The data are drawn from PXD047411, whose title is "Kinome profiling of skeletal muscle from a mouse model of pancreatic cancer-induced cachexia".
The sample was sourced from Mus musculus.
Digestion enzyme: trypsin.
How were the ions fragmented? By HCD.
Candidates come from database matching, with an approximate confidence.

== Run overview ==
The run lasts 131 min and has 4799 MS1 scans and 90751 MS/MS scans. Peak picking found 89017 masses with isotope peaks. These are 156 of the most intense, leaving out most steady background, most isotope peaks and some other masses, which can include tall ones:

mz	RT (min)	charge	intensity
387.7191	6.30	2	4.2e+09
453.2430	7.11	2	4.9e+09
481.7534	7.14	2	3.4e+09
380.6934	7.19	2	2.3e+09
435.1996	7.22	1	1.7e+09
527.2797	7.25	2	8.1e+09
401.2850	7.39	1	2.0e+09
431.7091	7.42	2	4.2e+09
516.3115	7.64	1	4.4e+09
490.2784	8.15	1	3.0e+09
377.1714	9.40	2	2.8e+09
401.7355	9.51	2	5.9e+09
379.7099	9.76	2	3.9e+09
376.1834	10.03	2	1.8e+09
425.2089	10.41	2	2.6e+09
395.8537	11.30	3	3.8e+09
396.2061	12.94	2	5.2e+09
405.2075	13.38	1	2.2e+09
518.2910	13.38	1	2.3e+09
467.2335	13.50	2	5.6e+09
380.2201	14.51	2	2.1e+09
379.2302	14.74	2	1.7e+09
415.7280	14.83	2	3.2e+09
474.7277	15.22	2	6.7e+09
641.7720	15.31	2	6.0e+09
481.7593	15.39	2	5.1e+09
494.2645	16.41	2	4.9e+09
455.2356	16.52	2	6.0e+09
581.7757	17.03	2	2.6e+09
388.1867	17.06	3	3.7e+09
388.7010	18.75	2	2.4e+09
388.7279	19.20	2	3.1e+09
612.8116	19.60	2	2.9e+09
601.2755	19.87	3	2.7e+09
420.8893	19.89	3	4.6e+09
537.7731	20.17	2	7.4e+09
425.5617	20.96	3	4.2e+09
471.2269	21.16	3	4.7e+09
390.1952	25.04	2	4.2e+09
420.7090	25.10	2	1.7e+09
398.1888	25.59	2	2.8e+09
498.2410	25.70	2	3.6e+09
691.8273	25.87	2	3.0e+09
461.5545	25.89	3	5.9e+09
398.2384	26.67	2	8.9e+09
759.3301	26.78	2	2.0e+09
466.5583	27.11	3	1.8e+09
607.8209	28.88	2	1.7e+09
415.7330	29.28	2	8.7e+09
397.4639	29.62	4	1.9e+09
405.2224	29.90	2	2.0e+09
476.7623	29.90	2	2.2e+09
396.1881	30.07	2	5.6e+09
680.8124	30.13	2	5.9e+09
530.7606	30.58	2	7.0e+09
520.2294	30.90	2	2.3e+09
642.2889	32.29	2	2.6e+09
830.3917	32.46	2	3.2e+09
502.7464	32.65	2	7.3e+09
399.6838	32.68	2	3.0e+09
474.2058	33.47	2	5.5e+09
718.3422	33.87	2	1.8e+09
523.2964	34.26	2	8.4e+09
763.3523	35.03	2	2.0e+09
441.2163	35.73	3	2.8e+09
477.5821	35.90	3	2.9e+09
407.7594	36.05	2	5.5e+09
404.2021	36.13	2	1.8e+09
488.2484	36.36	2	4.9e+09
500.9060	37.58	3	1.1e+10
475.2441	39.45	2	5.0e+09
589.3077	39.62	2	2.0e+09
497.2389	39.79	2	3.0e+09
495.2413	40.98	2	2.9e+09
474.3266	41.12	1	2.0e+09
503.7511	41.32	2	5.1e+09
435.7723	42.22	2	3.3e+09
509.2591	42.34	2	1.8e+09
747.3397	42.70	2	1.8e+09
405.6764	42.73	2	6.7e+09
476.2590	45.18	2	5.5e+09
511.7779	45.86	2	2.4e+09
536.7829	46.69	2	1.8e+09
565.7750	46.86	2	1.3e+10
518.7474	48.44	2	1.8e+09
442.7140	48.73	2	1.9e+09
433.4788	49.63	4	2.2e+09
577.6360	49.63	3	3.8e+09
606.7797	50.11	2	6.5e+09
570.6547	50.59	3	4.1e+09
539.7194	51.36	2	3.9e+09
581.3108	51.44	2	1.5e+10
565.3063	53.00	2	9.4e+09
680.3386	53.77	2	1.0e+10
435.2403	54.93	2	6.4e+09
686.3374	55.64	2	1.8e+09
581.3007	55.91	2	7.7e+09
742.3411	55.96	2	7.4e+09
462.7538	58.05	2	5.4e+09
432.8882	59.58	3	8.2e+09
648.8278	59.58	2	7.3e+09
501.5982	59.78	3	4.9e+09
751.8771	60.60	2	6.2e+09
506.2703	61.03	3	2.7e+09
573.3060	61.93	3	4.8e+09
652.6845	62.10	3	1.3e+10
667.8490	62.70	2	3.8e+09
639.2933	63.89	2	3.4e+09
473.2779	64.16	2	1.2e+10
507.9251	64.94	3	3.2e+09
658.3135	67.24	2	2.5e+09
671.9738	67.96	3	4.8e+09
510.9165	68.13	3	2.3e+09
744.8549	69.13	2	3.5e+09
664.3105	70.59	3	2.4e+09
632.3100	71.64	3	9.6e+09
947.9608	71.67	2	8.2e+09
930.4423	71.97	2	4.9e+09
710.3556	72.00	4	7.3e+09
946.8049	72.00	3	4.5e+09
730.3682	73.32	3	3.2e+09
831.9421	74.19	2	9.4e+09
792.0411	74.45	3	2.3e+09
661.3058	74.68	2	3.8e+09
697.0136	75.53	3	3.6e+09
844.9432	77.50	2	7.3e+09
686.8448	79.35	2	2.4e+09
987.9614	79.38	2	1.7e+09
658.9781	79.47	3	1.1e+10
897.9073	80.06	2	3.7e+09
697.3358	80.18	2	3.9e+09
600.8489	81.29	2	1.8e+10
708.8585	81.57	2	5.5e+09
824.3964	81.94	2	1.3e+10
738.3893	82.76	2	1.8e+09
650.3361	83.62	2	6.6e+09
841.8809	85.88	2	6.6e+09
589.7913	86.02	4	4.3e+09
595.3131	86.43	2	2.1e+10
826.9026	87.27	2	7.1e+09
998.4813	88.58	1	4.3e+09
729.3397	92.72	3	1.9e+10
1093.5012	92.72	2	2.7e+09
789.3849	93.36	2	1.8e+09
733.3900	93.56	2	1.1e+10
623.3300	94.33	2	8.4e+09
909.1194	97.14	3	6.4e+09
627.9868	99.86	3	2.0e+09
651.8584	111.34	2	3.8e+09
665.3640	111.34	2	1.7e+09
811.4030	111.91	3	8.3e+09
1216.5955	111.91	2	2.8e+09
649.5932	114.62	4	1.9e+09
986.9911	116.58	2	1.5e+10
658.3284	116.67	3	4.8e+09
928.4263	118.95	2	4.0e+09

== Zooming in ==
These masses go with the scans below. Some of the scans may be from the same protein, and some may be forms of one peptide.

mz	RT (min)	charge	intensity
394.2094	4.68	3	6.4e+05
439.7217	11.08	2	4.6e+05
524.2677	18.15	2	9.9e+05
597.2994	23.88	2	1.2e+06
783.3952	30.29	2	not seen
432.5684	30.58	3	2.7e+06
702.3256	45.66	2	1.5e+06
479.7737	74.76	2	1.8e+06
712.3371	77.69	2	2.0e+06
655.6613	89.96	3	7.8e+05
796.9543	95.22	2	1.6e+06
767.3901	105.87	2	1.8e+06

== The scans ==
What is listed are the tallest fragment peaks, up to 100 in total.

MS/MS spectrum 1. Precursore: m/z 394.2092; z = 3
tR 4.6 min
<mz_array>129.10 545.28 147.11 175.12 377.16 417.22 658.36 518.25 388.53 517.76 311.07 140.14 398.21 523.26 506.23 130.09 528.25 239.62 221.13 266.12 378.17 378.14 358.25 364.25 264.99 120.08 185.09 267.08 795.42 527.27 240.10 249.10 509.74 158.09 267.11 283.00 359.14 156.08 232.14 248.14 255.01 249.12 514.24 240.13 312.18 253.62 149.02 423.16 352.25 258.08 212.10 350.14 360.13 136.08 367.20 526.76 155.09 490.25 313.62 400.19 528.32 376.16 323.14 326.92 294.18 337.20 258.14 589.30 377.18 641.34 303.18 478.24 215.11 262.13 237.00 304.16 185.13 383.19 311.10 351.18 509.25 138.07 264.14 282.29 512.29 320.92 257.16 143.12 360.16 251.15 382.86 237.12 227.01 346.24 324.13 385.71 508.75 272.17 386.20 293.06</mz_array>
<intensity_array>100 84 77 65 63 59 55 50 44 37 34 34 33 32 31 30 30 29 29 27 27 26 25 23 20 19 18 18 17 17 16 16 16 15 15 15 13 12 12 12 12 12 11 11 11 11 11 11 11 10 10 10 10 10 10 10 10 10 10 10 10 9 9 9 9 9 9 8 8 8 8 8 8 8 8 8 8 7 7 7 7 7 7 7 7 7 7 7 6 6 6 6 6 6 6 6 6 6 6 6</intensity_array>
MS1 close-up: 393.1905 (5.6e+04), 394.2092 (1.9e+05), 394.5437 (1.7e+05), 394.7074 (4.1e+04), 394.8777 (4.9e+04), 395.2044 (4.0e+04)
Labelled peaks: {"y1 +R": 175.12, "y2 +Q": 303.18, "y3 +N": 417.22, "y4 +Q": 545.28, "y5 +L": 658.36, "y6 +H": 795.42, "y6²⁺": 398.21, "y8²⁺ +QE": 526.76, "b2 +KQ": 257.16, "b3 +E": 386.20, "b4 +H": 523.26, "b4²⁺": 262.13, "y1-NH3": 158.09, "y3-NH3": 400.19, "y4-H2O": 527.27, "y4-NH3": 528.25, "y5-NH3": 641.34, "y8-H2O²⁺": 517.76, "y8-NH3²⁺": 518.25, "b2-NH3": 240.13, "b2-H2O²⁺": 120.08, "b3-NH3²⁺": 185.09, "b4-NH3": 506.23, "b4-NH3²⁺": 253.62, "parent-NH3³⁺": 388.53}
Candidate: KQEHLQNQR [99%]
Protein: Xin actin-binding repeat-containing protein 2 (Xirp2, Q4U4S6)

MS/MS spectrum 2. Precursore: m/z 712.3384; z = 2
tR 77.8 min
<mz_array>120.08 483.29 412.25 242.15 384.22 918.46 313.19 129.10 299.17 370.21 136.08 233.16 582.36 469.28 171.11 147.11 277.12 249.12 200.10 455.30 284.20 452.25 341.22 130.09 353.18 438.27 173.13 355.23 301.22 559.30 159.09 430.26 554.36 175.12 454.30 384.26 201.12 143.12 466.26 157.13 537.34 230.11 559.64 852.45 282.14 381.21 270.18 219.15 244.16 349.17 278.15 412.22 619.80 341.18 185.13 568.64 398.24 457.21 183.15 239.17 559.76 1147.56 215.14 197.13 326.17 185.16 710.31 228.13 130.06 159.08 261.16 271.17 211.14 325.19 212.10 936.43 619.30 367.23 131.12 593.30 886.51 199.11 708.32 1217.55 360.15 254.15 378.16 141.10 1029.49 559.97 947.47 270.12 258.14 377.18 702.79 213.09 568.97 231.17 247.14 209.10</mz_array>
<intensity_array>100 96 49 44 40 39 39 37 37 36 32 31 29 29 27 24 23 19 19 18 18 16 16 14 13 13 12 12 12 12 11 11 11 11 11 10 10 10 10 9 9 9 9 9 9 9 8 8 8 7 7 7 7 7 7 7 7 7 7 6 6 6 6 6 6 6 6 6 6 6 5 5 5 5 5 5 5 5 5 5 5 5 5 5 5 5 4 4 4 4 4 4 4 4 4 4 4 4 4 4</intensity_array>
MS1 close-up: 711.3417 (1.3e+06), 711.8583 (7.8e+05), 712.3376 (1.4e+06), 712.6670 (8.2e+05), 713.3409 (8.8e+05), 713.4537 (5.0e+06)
Labelled peaks: {"y1 +K": 147.11, "y3 +SD": 349.17, "y5 +MI": 593.30, "y6 +D": 708.32, "y8 +PL": 918.46, "y10 +TQ": 1147.56, "b2 +FE": 277.12, "b3 +T": 378.16, "y1-H2O": 129.10, "y1-NH3": 130.09, "y9-NH3": 1029.49, "b3-H2O": 360.15, "a2": 249.12, "imm. F": 120.08}
Candidate: FETQPLDMISDK [99%]
Protein: Xin actin-binding repeat-containing protein 2 (Xirp2, Q4U4S6)

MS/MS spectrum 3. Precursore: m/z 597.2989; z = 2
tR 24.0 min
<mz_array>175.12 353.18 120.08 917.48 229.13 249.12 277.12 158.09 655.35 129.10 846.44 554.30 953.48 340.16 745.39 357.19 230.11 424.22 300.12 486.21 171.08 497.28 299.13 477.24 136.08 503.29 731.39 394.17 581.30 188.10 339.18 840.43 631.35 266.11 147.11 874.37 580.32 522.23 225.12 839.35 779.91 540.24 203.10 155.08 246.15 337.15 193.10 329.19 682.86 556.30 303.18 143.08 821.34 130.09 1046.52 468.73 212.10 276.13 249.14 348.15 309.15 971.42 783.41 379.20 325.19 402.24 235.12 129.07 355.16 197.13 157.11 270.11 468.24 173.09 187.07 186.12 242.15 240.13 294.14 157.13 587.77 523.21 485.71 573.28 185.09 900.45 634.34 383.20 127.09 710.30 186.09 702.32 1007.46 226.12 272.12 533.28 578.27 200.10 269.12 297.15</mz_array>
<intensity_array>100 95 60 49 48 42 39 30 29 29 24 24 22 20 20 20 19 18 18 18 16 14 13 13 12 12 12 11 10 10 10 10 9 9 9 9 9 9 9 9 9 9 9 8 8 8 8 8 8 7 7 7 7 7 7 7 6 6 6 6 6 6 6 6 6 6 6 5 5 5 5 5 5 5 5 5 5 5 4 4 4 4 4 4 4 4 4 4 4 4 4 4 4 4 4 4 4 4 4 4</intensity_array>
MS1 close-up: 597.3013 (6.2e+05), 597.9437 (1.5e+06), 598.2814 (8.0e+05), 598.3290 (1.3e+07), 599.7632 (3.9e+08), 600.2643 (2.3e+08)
Labelled peaks: {"y1 +R": 175.12, "y2 +Q": 303.18, "y3 +V": 402.24, "y4 +T": 503.29, "y5 +Q": 631.35, "y6 +N": 745.39, "y7 +T": 846.44, "y8 +A": 917.48, "y9 +E": 1046.52, "b2 +FE": 277.12, "b3 +A": 348.15, "y1-H2O": 157.11, "y1-NH3": 158.09, "y8-NH3": 900.45, "a2": 249.12, "imm. F": 120.08}
Candidate: FEATNQTVQR [99%]
Protein: Xin actin-binding repeat-containing protein 2 (Xirp2, Q4U4S6)

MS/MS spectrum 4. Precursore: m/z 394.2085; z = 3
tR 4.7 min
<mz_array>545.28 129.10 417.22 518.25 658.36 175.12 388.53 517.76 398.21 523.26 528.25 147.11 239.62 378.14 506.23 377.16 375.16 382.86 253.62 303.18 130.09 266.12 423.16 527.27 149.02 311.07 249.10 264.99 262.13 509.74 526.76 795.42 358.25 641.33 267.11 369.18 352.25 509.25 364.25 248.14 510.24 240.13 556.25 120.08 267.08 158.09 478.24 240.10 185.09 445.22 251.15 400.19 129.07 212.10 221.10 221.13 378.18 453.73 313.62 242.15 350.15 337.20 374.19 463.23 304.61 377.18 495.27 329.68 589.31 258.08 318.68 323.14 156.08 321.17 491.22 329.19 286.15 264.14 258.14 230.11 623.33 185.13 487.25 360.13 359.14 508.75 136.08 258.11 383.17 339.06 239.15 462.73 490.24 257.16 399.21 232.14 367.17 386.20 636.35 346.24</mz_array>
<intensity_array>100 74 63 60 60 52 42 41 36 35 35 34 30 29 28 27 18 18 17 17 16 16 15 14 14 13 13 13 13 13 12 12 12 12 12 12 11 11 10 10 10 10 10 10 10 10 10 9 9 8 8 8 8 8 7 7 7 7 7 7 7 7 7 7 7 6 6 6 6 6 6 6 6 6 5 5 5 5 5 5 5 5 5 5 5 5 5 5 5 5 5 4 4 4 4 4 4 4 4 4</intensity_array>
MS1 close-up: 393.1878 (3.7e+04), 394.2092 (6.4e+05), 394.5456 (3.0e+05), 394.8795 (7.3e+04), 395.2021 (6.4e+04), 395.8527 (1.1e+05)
Same precursor as scan 1 and at about the same time. Shared peaks include that scan's y1, y2, y3, y4, y5, y6, y6²⁺ and y8²⁺.
Labelled peaks: {"y1 +R": 175.12, "y2 +Q": 303.18, "y3 +N": 417.22, "y4 +Q": 545.28, "y5 +L": 658.36, "y5²⁺": 329.68, "y6 +H": 795.42, "y6²⁺": 398.21, "y7²⁺ +E": 462.73, "y8²⁺ +Q": 526.76, "b2 +KQ": 257.16, "b3 +E": 386.20, "b4 +H": 523.26, "b4²⁺": 262.13, "b5 +L": 636.35, "b5²⁺": 318.68, "y1-NH3": 158.09, "y2-NH3": 286.15, "y3-H2O": 399.21, "y3-NH3": 400.19, "y4-H2O": 527.27, "y4-NH3": 528.25, "y5-NH3": 641.33, "y5-NH3²⁺": 321.17, "y7-H2O²⁺": 453.73, "y8-H2O²⁺": 517.76, "y8-NH3²⁺": 518.25, "b2-H2O": 239.15, "b2-NH3": 240.13, "b2-H2O²⁺": 120.08, "b3-NH3": 369.18, "b3-NH3²⁺": 185.09, "b4-NH3": 506.23, "b4-NH3²⁺": 253.62, "b6-NH3²⁺": 374.19, "a4": 495.27, "parent-NH3³⁺": 388.53, "internal-QE-CO": 230.11, "internal-QE-H2O": 240.10, "internal-LQ": 242.15, "internal-EH-H2O": 249.10, "internal-HL": 251.15, "internal-QE": 258.11, "internal-EH": 267.11}
Candidate: KQEHLQNQR [99%]
Protein: Xin actin-binding repeat-containing protein 2 (Xirp2, Q4U4S6)

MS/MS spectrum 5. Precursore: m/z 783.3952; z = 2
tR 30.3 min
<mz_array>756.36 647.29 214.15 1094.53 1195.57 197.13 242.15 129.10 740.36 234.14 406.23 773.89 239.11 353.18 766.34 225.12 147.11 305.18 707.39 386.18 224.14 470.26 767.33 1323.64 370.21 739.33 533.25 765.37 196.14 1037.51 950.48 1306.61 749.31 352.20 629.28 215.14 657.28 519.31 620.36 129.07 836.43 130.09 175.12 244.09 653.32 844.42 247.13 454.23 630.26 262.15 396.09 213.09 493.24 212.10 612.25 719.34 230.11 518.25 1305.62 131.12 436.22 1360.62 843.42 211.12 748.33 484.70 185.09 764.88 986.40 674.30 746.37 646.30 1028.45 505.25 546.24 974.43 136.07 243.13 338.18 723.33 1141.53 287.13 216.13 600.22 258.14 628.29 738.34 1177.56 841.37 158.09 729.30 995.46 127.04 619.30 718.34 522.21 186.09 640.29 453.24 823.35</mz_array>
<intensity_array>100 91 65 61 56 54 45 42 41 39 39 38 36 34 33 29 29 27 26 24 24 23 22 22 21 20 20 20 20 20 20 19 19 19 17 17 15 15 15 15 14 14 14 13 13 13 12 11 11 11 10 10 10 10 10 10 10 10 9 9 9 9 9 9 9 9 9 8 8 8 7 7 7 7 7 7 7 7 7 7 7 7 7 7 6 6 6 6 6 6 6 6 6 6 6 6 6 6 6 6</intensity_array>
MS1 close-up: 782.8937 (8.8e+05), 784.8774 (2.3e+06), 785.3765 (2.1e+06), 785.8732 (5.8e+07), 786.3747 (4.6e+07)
Labelled peaks: {"y1 +K": 147.11, "y2 +S": 234.14, "y3 +A": 305.18, "y4 +T": 406.23, "y5 +L": 519.31, "y6 +T": 620.36, "y7 +S": 707.39, "y8 +E": 836.43, "y9 +N": 950.48, "y10 +S": 1037.51, "y11 +G": 1094.53, "y12 +T": 1195.57, "y13 +Q": 1323.64, "b2 +QL": 242.15, "b3 +Q": 370.21, "y1-H2O": 129.10, "y1-NH3": 130.09, "y2-H2O": 216.13, "y12-H2O": 1177.56, "y13-H2O": 1305.62, "y13-NH3": 1306.61, "y13-H2O²⁺": 653.32, "b2-H2O": 224.14, "b2-NH3": 225.12, "b3-H2O": 352.20, "b3-NH3": 353.18, "b4-H2O": 453.24, "b4-NH3": 454.23, "b8-NH3": 841.37, "b10-H2O": 1028.45, "a2": 214.15, "parent-H2O²⁺": 773.89, "internal-TL-H2O": 197.13, "internal-QT-H2O": 212.10, "internal-TL": 215.14, "internal-QT": 230.11, "internal-NE": 244.09, "internal-QTG": 287.13}
Candidate: QLQTGSNESTLTASK via the M+1 peak [99%]
Protein: Xin actin-binding repeat-containing protein 2 (Xirp2, Q4U4S6)

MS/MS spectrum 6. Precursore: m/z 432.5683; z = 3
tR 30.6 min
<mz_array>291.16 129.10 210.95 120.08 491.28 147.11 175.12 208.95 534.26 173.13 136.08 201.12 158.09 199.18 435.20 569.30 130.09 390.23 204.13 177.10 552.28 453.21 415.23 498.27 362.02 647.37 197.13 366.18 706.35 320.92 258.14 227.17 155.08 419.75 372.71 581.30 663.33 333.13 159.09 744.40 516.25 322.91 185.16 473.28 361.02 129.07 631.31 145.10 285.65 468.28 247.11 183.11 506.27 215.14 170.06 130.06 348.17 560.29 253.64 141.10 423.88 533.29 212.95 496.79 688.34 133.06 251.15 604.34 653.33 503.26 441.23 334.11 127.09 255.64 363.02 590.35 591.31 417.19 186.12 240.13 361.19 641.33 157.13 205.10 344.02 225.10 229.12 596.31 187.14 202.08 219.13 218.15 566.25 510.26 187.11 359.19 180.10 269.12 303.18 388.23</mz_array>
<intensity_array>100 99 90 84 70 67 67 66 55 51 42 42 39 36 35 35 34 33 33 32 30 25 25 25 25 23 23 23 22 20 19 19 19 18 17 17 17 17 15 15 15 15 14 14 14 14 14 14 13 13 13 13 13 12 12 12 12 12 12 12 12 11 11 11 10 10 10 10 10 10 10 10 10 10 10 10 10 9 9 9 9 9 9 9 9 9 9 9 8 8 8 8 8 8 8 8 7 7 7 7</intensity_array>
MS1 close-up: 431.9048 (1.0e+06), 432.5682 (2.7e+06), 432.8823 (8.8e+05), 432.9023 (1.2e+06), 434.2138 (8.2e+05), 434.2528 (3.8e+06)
Labelled peaks: {"y1 +K": 147.11, "y2 +G": 204.13, "y3 +S": 291.16, "y4 +V": 390.23, "y5 +T": 491.28, "y6 +V": 590.35, "y7 +G": 647.37, "y8²⁺ +P": 372.71, "b2 +EV": 229.12, "b3 +H": 366.18, "b4 +S": 453.21, "b5 +V": 552.28, "b7 +PG": 706.35, "y1-H2O": 129.10, "y1-NH3": 130.09, "y2-H2O": 186.12, "y2-NH3": 187.11, "b3-H2O": 348.17, "b4-H2O": 435.20, "b5-H2O": 534.26, "b6-H2O": 631.31, "b7-H2O": 688.34, "a2": 201.12, "internal-GVT-H2O": 240.13, "internal-GVT": 258.14}
Candidate: EVHSVPGVTVSGK [99%]
Protein: Xin actin-binding repeat-containing protein 2 (Xirp2, Q4U4S6)

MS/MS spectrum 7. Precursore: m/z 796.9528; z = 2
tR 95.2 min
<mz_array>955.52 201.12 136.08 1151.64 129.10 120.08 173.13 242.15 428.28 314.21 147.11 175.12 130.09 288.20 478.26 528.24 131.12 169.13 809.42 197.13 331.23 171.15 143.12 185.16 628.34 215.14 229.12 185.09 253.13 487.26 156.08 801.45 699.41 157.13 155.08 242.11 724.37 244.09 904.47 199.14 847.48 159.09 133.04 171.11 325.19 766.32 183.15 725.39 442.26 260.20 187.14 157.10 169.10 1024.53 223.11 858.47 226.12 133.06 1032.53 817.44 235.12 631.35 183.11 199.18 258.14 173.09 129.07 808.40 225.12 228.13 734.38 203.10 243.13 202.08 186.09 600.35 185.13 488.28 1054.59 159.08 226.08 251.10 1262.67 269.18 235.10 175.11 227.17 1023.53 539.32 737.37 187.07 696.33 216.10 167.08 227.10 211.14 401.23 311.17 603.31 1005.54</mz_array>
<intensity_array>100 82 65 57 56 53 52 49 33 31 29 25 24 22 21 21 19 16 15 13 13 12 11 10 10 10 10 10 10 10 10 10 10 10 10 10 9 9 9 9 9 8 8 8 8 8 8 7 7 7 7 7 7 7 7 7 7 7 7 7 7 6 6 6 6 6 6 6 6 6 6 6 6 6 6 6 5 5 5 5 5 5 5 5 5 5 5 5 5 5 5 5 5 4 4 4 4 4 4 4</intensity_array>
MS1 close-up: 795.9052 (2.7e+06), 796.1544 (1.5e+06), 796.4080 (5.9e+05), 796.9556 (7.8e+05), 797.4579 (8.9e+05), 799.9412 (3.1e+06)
Labelled peaks: {"y1 +K": 147.11, "y2 +I": 260.20, "y3 +A": 331.23, "y4 +P": 428.28, "y7 +PFE": 801.45, "y7²⁺": 401.23, "y8 +G": 858.47, "y9 +P": 955.52, "y9²⁺": 478.26, "y10 +V": 1054.59, "y11 +P": 1151.64, "b2 +SL": 201.12, "b3 +L": 314.21, "b4 +Q": 442.26, "b5 +P": 539.32, "b12": 1262.67, "y1-H2O": 129.10, "y1-NH3": 130.09, "y12-H2O²⁺": 631.35, "b2-H2O": 183.11, "a2": 173.13, "internal-PG": 155.08, "internal-AI-CO": 157.13, "internal-PA": 169.10, "internal-PV-CO": 169.13, "internal-AI": 185.13, "internal-PV": 197.13, "internal-LL-CO": 199.18, "internal-QP": 226.12, "internal-EP": 227.10, "internal-LL": 227.17, "internal-LQ": 242.15, "internal-QPV": 325.19, "internal-PGPFE": 528.24, "imm. F": 120.08}
Candidate: SLLQPVPGPFEPAIK [99%]
Protein: Xin actin-binding repeat-containing protein 2 (Xirp2, Q4U4S6)

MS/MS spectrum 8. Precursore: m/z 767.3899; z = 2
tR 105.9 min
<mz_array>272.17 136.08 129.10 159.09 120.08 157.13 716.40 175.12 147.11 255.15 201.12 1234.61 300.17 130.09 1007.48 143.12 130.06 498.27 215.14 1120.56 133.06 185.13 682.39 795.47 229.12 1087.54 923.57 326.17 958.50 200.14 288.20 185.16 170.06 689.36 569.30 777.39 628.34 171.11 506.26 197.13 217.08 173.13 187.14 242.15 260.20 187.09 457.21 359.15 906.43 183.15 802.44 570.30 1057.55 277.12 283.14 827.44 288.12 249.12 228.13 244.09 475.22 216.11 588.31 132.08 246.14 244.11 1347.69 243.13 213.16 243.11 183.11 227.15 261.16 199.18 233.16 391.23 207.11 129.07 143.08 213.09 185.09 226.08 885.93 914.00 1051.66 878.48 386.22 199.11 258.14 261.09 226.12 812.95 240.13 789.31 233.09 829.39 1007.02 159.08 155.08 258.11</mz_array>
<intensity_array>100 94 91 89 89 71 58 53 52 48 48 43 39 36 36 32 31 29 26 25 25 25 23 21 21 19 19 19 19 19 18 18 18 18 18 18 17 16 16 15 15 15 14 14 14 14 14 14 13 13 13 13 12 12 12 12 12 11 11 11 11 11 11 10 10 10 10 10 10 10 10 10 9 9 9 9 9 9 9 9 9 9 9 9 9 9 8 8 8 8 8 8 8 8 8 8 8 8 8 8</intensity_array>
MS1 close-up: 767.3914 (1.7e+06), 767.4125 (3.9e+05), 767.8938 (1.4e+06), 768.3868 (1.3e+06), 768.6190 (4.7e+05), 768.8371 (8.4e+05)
Labelled peaks: {"y1 +K": 147.11, "y2 +I": 260.20, "y3 +M": 391.23, "y4 +D": 506.26, "y6 +PI": 716.40, "y8 +NQ": 958.50, "y9 +E": 1087.54, "y10 +F": 1234.61, "y11 +L": 1347.69, "b2 +WL": 300.17, "y1-H2O": 129.10, "y1-NH3": 130.09, "y7-NH3": 827.44, "a2": 272.17, "internal-PID": 326.17, "internal-PIDM": 457.21, "internal-PIDMI": 570.30, "imm. F": 120.08, "imm. W": 159.09}
Candidate: WLFENQPIDMIK [99%]
Protein: Xin actin-binding repeat-containing protein 2 (Xirp2, Q4U4S6)

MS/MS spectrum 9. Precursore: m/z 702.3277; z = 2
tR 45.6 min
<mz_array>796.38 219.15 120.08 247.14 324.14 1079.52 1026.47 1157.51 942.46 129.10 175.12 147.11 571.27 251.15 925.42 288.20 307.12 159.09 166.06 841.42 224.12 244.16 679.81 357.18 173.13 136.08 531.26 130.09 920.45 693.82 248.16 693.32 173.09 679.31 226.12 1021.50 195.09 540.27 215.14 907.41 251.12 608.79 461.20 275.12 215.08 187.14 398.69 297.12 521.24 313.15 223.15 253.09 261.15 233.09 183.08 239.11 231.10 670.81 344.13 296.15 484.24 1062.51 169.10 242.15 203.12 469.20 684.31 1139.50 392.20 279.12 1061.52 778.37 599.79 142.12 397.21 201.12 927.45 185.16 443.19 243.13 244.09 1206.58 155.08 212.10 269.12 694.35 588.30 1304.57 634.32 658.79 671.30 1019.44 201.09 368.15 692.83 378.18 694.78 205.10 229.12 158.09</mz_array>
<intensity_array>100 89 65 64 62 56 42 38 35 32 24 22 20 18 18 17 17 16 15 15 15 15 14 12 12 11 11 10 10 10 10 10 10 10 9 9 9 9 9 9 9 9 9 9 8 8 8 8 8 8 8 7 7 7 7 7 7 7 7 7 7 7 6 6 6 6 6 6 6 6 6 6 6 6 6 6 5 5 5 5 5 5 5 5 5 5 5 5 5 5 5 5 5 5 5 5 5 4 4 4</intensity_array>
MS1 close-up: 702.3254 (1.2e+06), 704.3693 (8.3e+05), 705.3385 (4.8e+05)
Labelled peaks: {"y1 +K": 147.11, "y3 +SY": 397.21, "y4 +S": 484.24, "y5 +S": 571.27, "y7 +PQ": 796.38, "y7²⁺": 398.69, "y8 +E": 925.42, "y9 +T": 1026.47, "y10 +M": 1157.51, "y11 +F": 1304.57, "b2 +VF": 247.14, "b3 +M": 378.18, "y1-H2O": 129.10, "y1-NH3": 130.09, "y7-H2O": 778.37, "y8-H2O": 907.41, "y10-H2O": 1139.50, "a2": 219.15, "parent-H2O²⁺": 693.32, "internal-MT-CO": 205.10, "internal-MT-H2O": 215.08, "internal-PQ": 226.12, "internal-TE": 231.10, "internal-MT": 233.09, "internal-FM-CO": 251.12, "internal-FM": 279.12, "internal-PQS": 313.15, "imm. F": 120.08, "imm. Y": 136.08, "parent-H2O²⁺ isotope": 693.82}
Candidate: VFMTEPQSSSYK [99%]
Protein: Xin actin-binding repeat-containing protein 2 (Xirp2, Q4U4S6)

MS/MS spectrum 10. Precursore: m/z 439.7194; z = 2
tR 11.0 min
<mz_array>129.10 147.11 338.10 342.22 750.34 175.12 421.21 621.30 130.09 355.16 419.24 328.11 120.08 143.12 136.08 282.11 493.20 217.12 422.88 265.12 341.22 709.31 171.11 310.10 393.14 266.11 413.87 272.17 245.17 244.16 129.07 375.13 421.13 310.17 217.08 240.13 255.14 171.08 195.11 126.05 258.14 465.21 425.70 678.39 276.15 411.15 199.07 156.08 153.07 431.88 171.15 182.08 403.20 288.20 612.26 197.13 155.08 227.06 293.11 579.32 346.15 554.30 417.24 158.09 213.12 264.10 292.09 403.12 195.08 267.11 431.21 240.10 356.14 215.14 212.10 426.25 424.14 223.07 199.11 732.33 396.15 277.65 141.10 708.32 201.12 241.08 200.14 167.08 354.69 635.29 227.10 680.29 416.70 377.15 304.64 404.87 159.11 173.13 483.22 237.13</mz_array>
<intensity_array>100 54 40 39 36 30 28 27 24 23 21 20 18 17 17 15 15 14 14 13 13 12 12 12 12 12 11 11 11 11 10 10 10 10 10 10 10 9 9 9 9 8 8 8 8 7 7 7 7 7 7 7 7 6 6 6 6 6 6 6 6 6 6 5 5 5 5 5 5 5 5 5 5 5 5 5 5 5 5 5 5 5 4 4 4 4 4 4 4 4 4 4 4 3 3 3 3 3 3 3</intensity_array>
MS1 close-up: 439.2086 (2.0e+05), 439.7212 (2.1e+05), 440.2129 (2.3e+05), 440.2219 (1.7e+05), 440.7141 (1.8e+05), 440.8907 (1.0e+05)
Labelled peaks: {"y1 +R": 175.12, "y2 +P": 272.17, "y3 +F": 419.24, "y5 +SD": 621.30, "y6 +E": 750.34, "b2 +KE": 258.14, "y1-NH3": 158.09, "y2-NH3": 255.14, "y6-H2O": 732.33, "b2-H2O": 240.13, "parent-NH3²⁺": 431.21, "imm. F": 120.08}
Candidate: KESDFPR [80%]
Protein: Xin actin-binding repeat-containing protein 2 (Xirp2, Q4U4S6), if the peptide is right

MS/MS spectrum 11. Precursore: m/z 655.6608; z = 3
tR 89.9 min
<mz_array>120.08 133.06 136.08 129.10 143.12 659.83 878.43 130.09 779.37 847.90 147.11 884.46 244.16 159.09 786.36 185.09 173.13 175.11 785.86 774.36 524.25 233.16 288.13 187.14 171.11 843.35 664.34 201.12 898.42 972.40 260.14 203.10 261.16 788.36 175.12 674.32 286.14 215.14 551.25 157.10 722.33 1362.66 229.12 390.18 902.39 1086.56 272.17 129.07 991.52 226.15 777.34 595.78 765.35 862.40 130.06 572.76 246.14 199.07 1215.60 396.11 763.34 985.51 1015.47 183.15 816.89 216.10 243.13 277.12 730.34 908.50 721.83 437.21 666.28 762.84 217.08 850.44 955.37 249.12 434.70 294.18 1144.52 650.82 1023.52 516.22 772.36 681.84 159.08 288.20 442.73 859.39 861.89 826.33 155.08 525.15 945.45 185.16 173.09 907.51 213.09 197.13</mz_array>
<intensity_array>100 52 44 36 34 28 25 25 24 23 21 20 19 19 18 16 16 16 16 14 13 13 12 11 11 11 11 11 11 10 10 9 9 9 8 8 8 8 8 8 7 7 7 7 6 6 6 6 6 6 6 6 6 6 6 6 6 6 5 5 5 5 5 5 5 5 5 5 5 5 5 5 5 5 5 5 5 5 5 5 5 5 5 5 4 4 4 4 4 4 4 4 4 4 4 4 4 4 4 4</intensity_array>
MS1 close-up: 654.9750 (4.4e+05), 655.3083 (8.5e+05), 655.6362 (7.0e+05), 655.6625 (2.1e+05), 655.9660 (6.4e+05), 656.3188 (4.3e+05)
Labelled peaks: {"y1 +K": 147.11, "y2 +N": 261.16, "y5 +HEF": 674.32, "y7 +PI": 884.46, "y7²⁺": 442.73, "y8 +T": 985.51, "y9 +T": 1086.56, "y10 +E": 1215.60, "y11 +F": 1362.66, "y11²⁺": 681.84, "b2 +TT": 203.10, "y1-H2O": 129.10, "y1-NH3": 130.09, "b2-H2O": 185.09, "b3-H2O": 286.14, "a2": 175.11, "imm. F": 120.08, "imm. W": 159.09}
Candidate: TTTWLFETTPIHEFNK [99%]
Protein: Xin actin-binding repeat-containing protein 2 (Xirp2, Q4U4S6)

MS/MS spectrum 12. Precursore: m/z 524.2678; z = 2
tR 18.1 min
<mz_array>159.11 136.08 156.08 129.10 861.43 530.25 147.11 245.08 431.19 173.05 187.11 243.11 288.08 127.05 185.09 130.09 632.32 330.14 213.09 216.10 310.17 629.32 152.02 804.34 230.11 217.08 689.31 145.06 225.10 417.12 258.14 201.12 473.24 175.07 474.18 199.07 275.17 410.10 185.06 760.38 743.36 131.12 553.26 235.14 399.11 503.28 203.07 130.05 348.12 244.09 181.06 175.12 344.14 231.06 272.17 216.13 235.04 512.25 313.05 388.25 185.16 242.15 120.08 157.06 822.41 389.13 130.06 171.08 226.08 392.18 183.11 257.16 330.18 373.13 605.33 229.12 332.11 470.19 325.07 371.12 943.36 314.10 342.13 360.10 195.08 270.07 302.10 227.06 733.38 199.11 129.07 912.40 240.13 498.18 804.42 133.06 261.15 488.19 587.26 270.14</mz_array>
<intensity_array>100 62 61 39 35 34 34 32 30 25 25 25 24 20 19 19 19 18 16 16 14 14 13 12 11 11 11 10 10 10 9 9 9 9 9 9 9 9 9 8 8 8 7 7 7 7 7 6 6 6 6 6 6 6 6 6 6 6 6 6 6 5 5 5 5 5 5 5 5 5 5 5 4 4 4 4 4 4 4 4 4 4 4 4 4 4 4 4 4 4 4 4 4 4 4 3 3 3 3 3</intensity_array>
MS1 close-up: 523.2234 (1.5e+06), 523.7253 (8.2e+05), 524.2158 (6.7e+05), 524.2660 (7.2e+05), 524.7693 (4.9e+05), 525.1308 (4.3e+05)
Labelled peaks: {"y1 +K": 147.11, "y2 +Q": 275.17, "y3 +I": 388.25, "y4 +D": 503.28, "y5 +E": 632.32, "y6 +Q": 760.38, "y7 +T": 861.43, "b2 +SV": 187.11, "y1-H2O": 129.10, "y1-NH3": 130.09, "y2-H2O": 257.16, "y2-NH3": 258.14, "y6-NH3": 743.36, "b3-H2O": 270.14, "a2": 159.11, "internal-QED": 373.13, "internal-TQED": 474.18}
Candidate: SVTQEDIQK [99%]
Protein: Xin actin-binding repeat-containing protein 2 (Xirp2, Q4U4S6)

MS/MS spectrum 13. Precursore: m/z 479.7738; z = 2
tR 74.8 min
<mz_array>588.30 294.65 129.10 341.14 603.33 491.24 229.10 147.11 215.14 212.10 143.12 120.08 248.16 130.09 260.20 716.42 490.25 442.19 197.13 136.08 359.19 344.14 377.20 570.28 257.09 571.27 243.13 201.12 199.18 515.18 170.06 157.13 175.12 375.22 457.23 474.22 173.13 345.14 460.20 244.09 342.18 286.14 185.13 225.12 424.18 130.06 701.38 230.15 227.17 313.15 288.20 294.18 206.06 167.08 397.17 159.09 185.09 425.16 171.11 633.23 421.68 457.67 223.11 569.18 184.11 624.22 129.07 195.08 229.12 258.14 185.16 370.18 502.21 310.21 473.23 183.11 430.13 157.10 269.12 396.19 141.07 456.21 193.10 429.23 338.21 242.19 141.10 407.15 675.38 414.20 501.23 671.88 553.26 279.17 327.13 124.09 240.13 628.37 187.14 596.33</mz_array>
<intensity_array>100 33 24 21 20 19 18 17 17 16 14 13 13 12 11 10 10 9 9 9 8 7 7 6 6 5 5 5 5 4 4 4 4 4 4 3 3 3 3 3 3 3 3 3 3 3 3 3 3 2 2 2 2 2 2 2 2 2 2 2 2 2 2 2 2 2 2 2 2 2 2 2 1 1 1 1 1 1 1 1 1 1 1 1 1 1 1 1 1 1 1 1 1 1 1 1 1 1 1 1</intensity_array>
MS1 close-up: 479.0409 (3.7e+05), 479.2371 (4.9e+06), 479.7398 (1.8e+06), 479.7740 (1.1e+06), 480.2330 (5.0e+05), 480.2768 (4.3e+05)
Labelled peaks: {"y1 +K": 147.11, "y2 +L": 260.20, "y3 +D": 375.22, "y4 +D": 490.25, "y5 +L": 603.33, "y6 +I": 716.42, "b2 +EL": 243.13, "y1-H2O": 129.10, "y1-NH3": 130.09, "y2-H2O": 242.19, "b2-H2O": 225.12, "b3-H2O": 338.21, "a2": 215.14}
Candidate: ELILDDLK [99%]
Protein: Xin actin-binding repeat-containing protein 2 (Xirp2, Q4U4S6)

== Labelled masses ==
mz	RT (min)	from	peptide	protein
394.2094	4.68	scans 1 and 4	KQEHLQNQR	Xirp2
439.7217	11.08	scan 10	KESDFPR (uncertain)	Xirp2, if the peptide is right
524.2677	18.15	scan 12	SVTQEDIQK	Xirp2
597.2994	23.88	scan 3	FEATNQTVQR	Xirp2
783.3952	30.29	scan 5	QLQTGSNESTLTASK via the M+1 peak	Xirp2
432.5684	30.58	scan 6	EVHSVPGVTVSGK	Xirp2
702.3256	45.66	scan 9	VFMTEPQSSSYK	Xirp2
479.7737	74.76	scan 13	ELILDDLK	Xirp2
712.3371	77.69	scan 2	FETQPLDMISDK	Xirp2
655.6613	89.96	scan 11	TTTWLFETTPIHEFNK	Xirp2
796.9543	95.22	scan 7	SLLQPVPGPFEPAIK	Xirp2
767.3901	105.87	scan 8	WLFENQPIDMIK	Xirp2

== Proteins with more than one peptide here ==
- Scans 1, 2, 3, 4, 5, 6, 7, 8, 9, 11, 12 and 13: 11 peptides of Xin actin-binding repeat-containing protein 2 (Xirp2, Q4U4S6). These scans cover residues 1013-1024, 1145-1153, 1163-1174, 1295-1310, 1531-1545, 1591-1602, 1688-1695, 1746-1760, 1961-1973, 2580-2588 and 3051-3060 of its 3784 residues. Scan 10 may belong here too.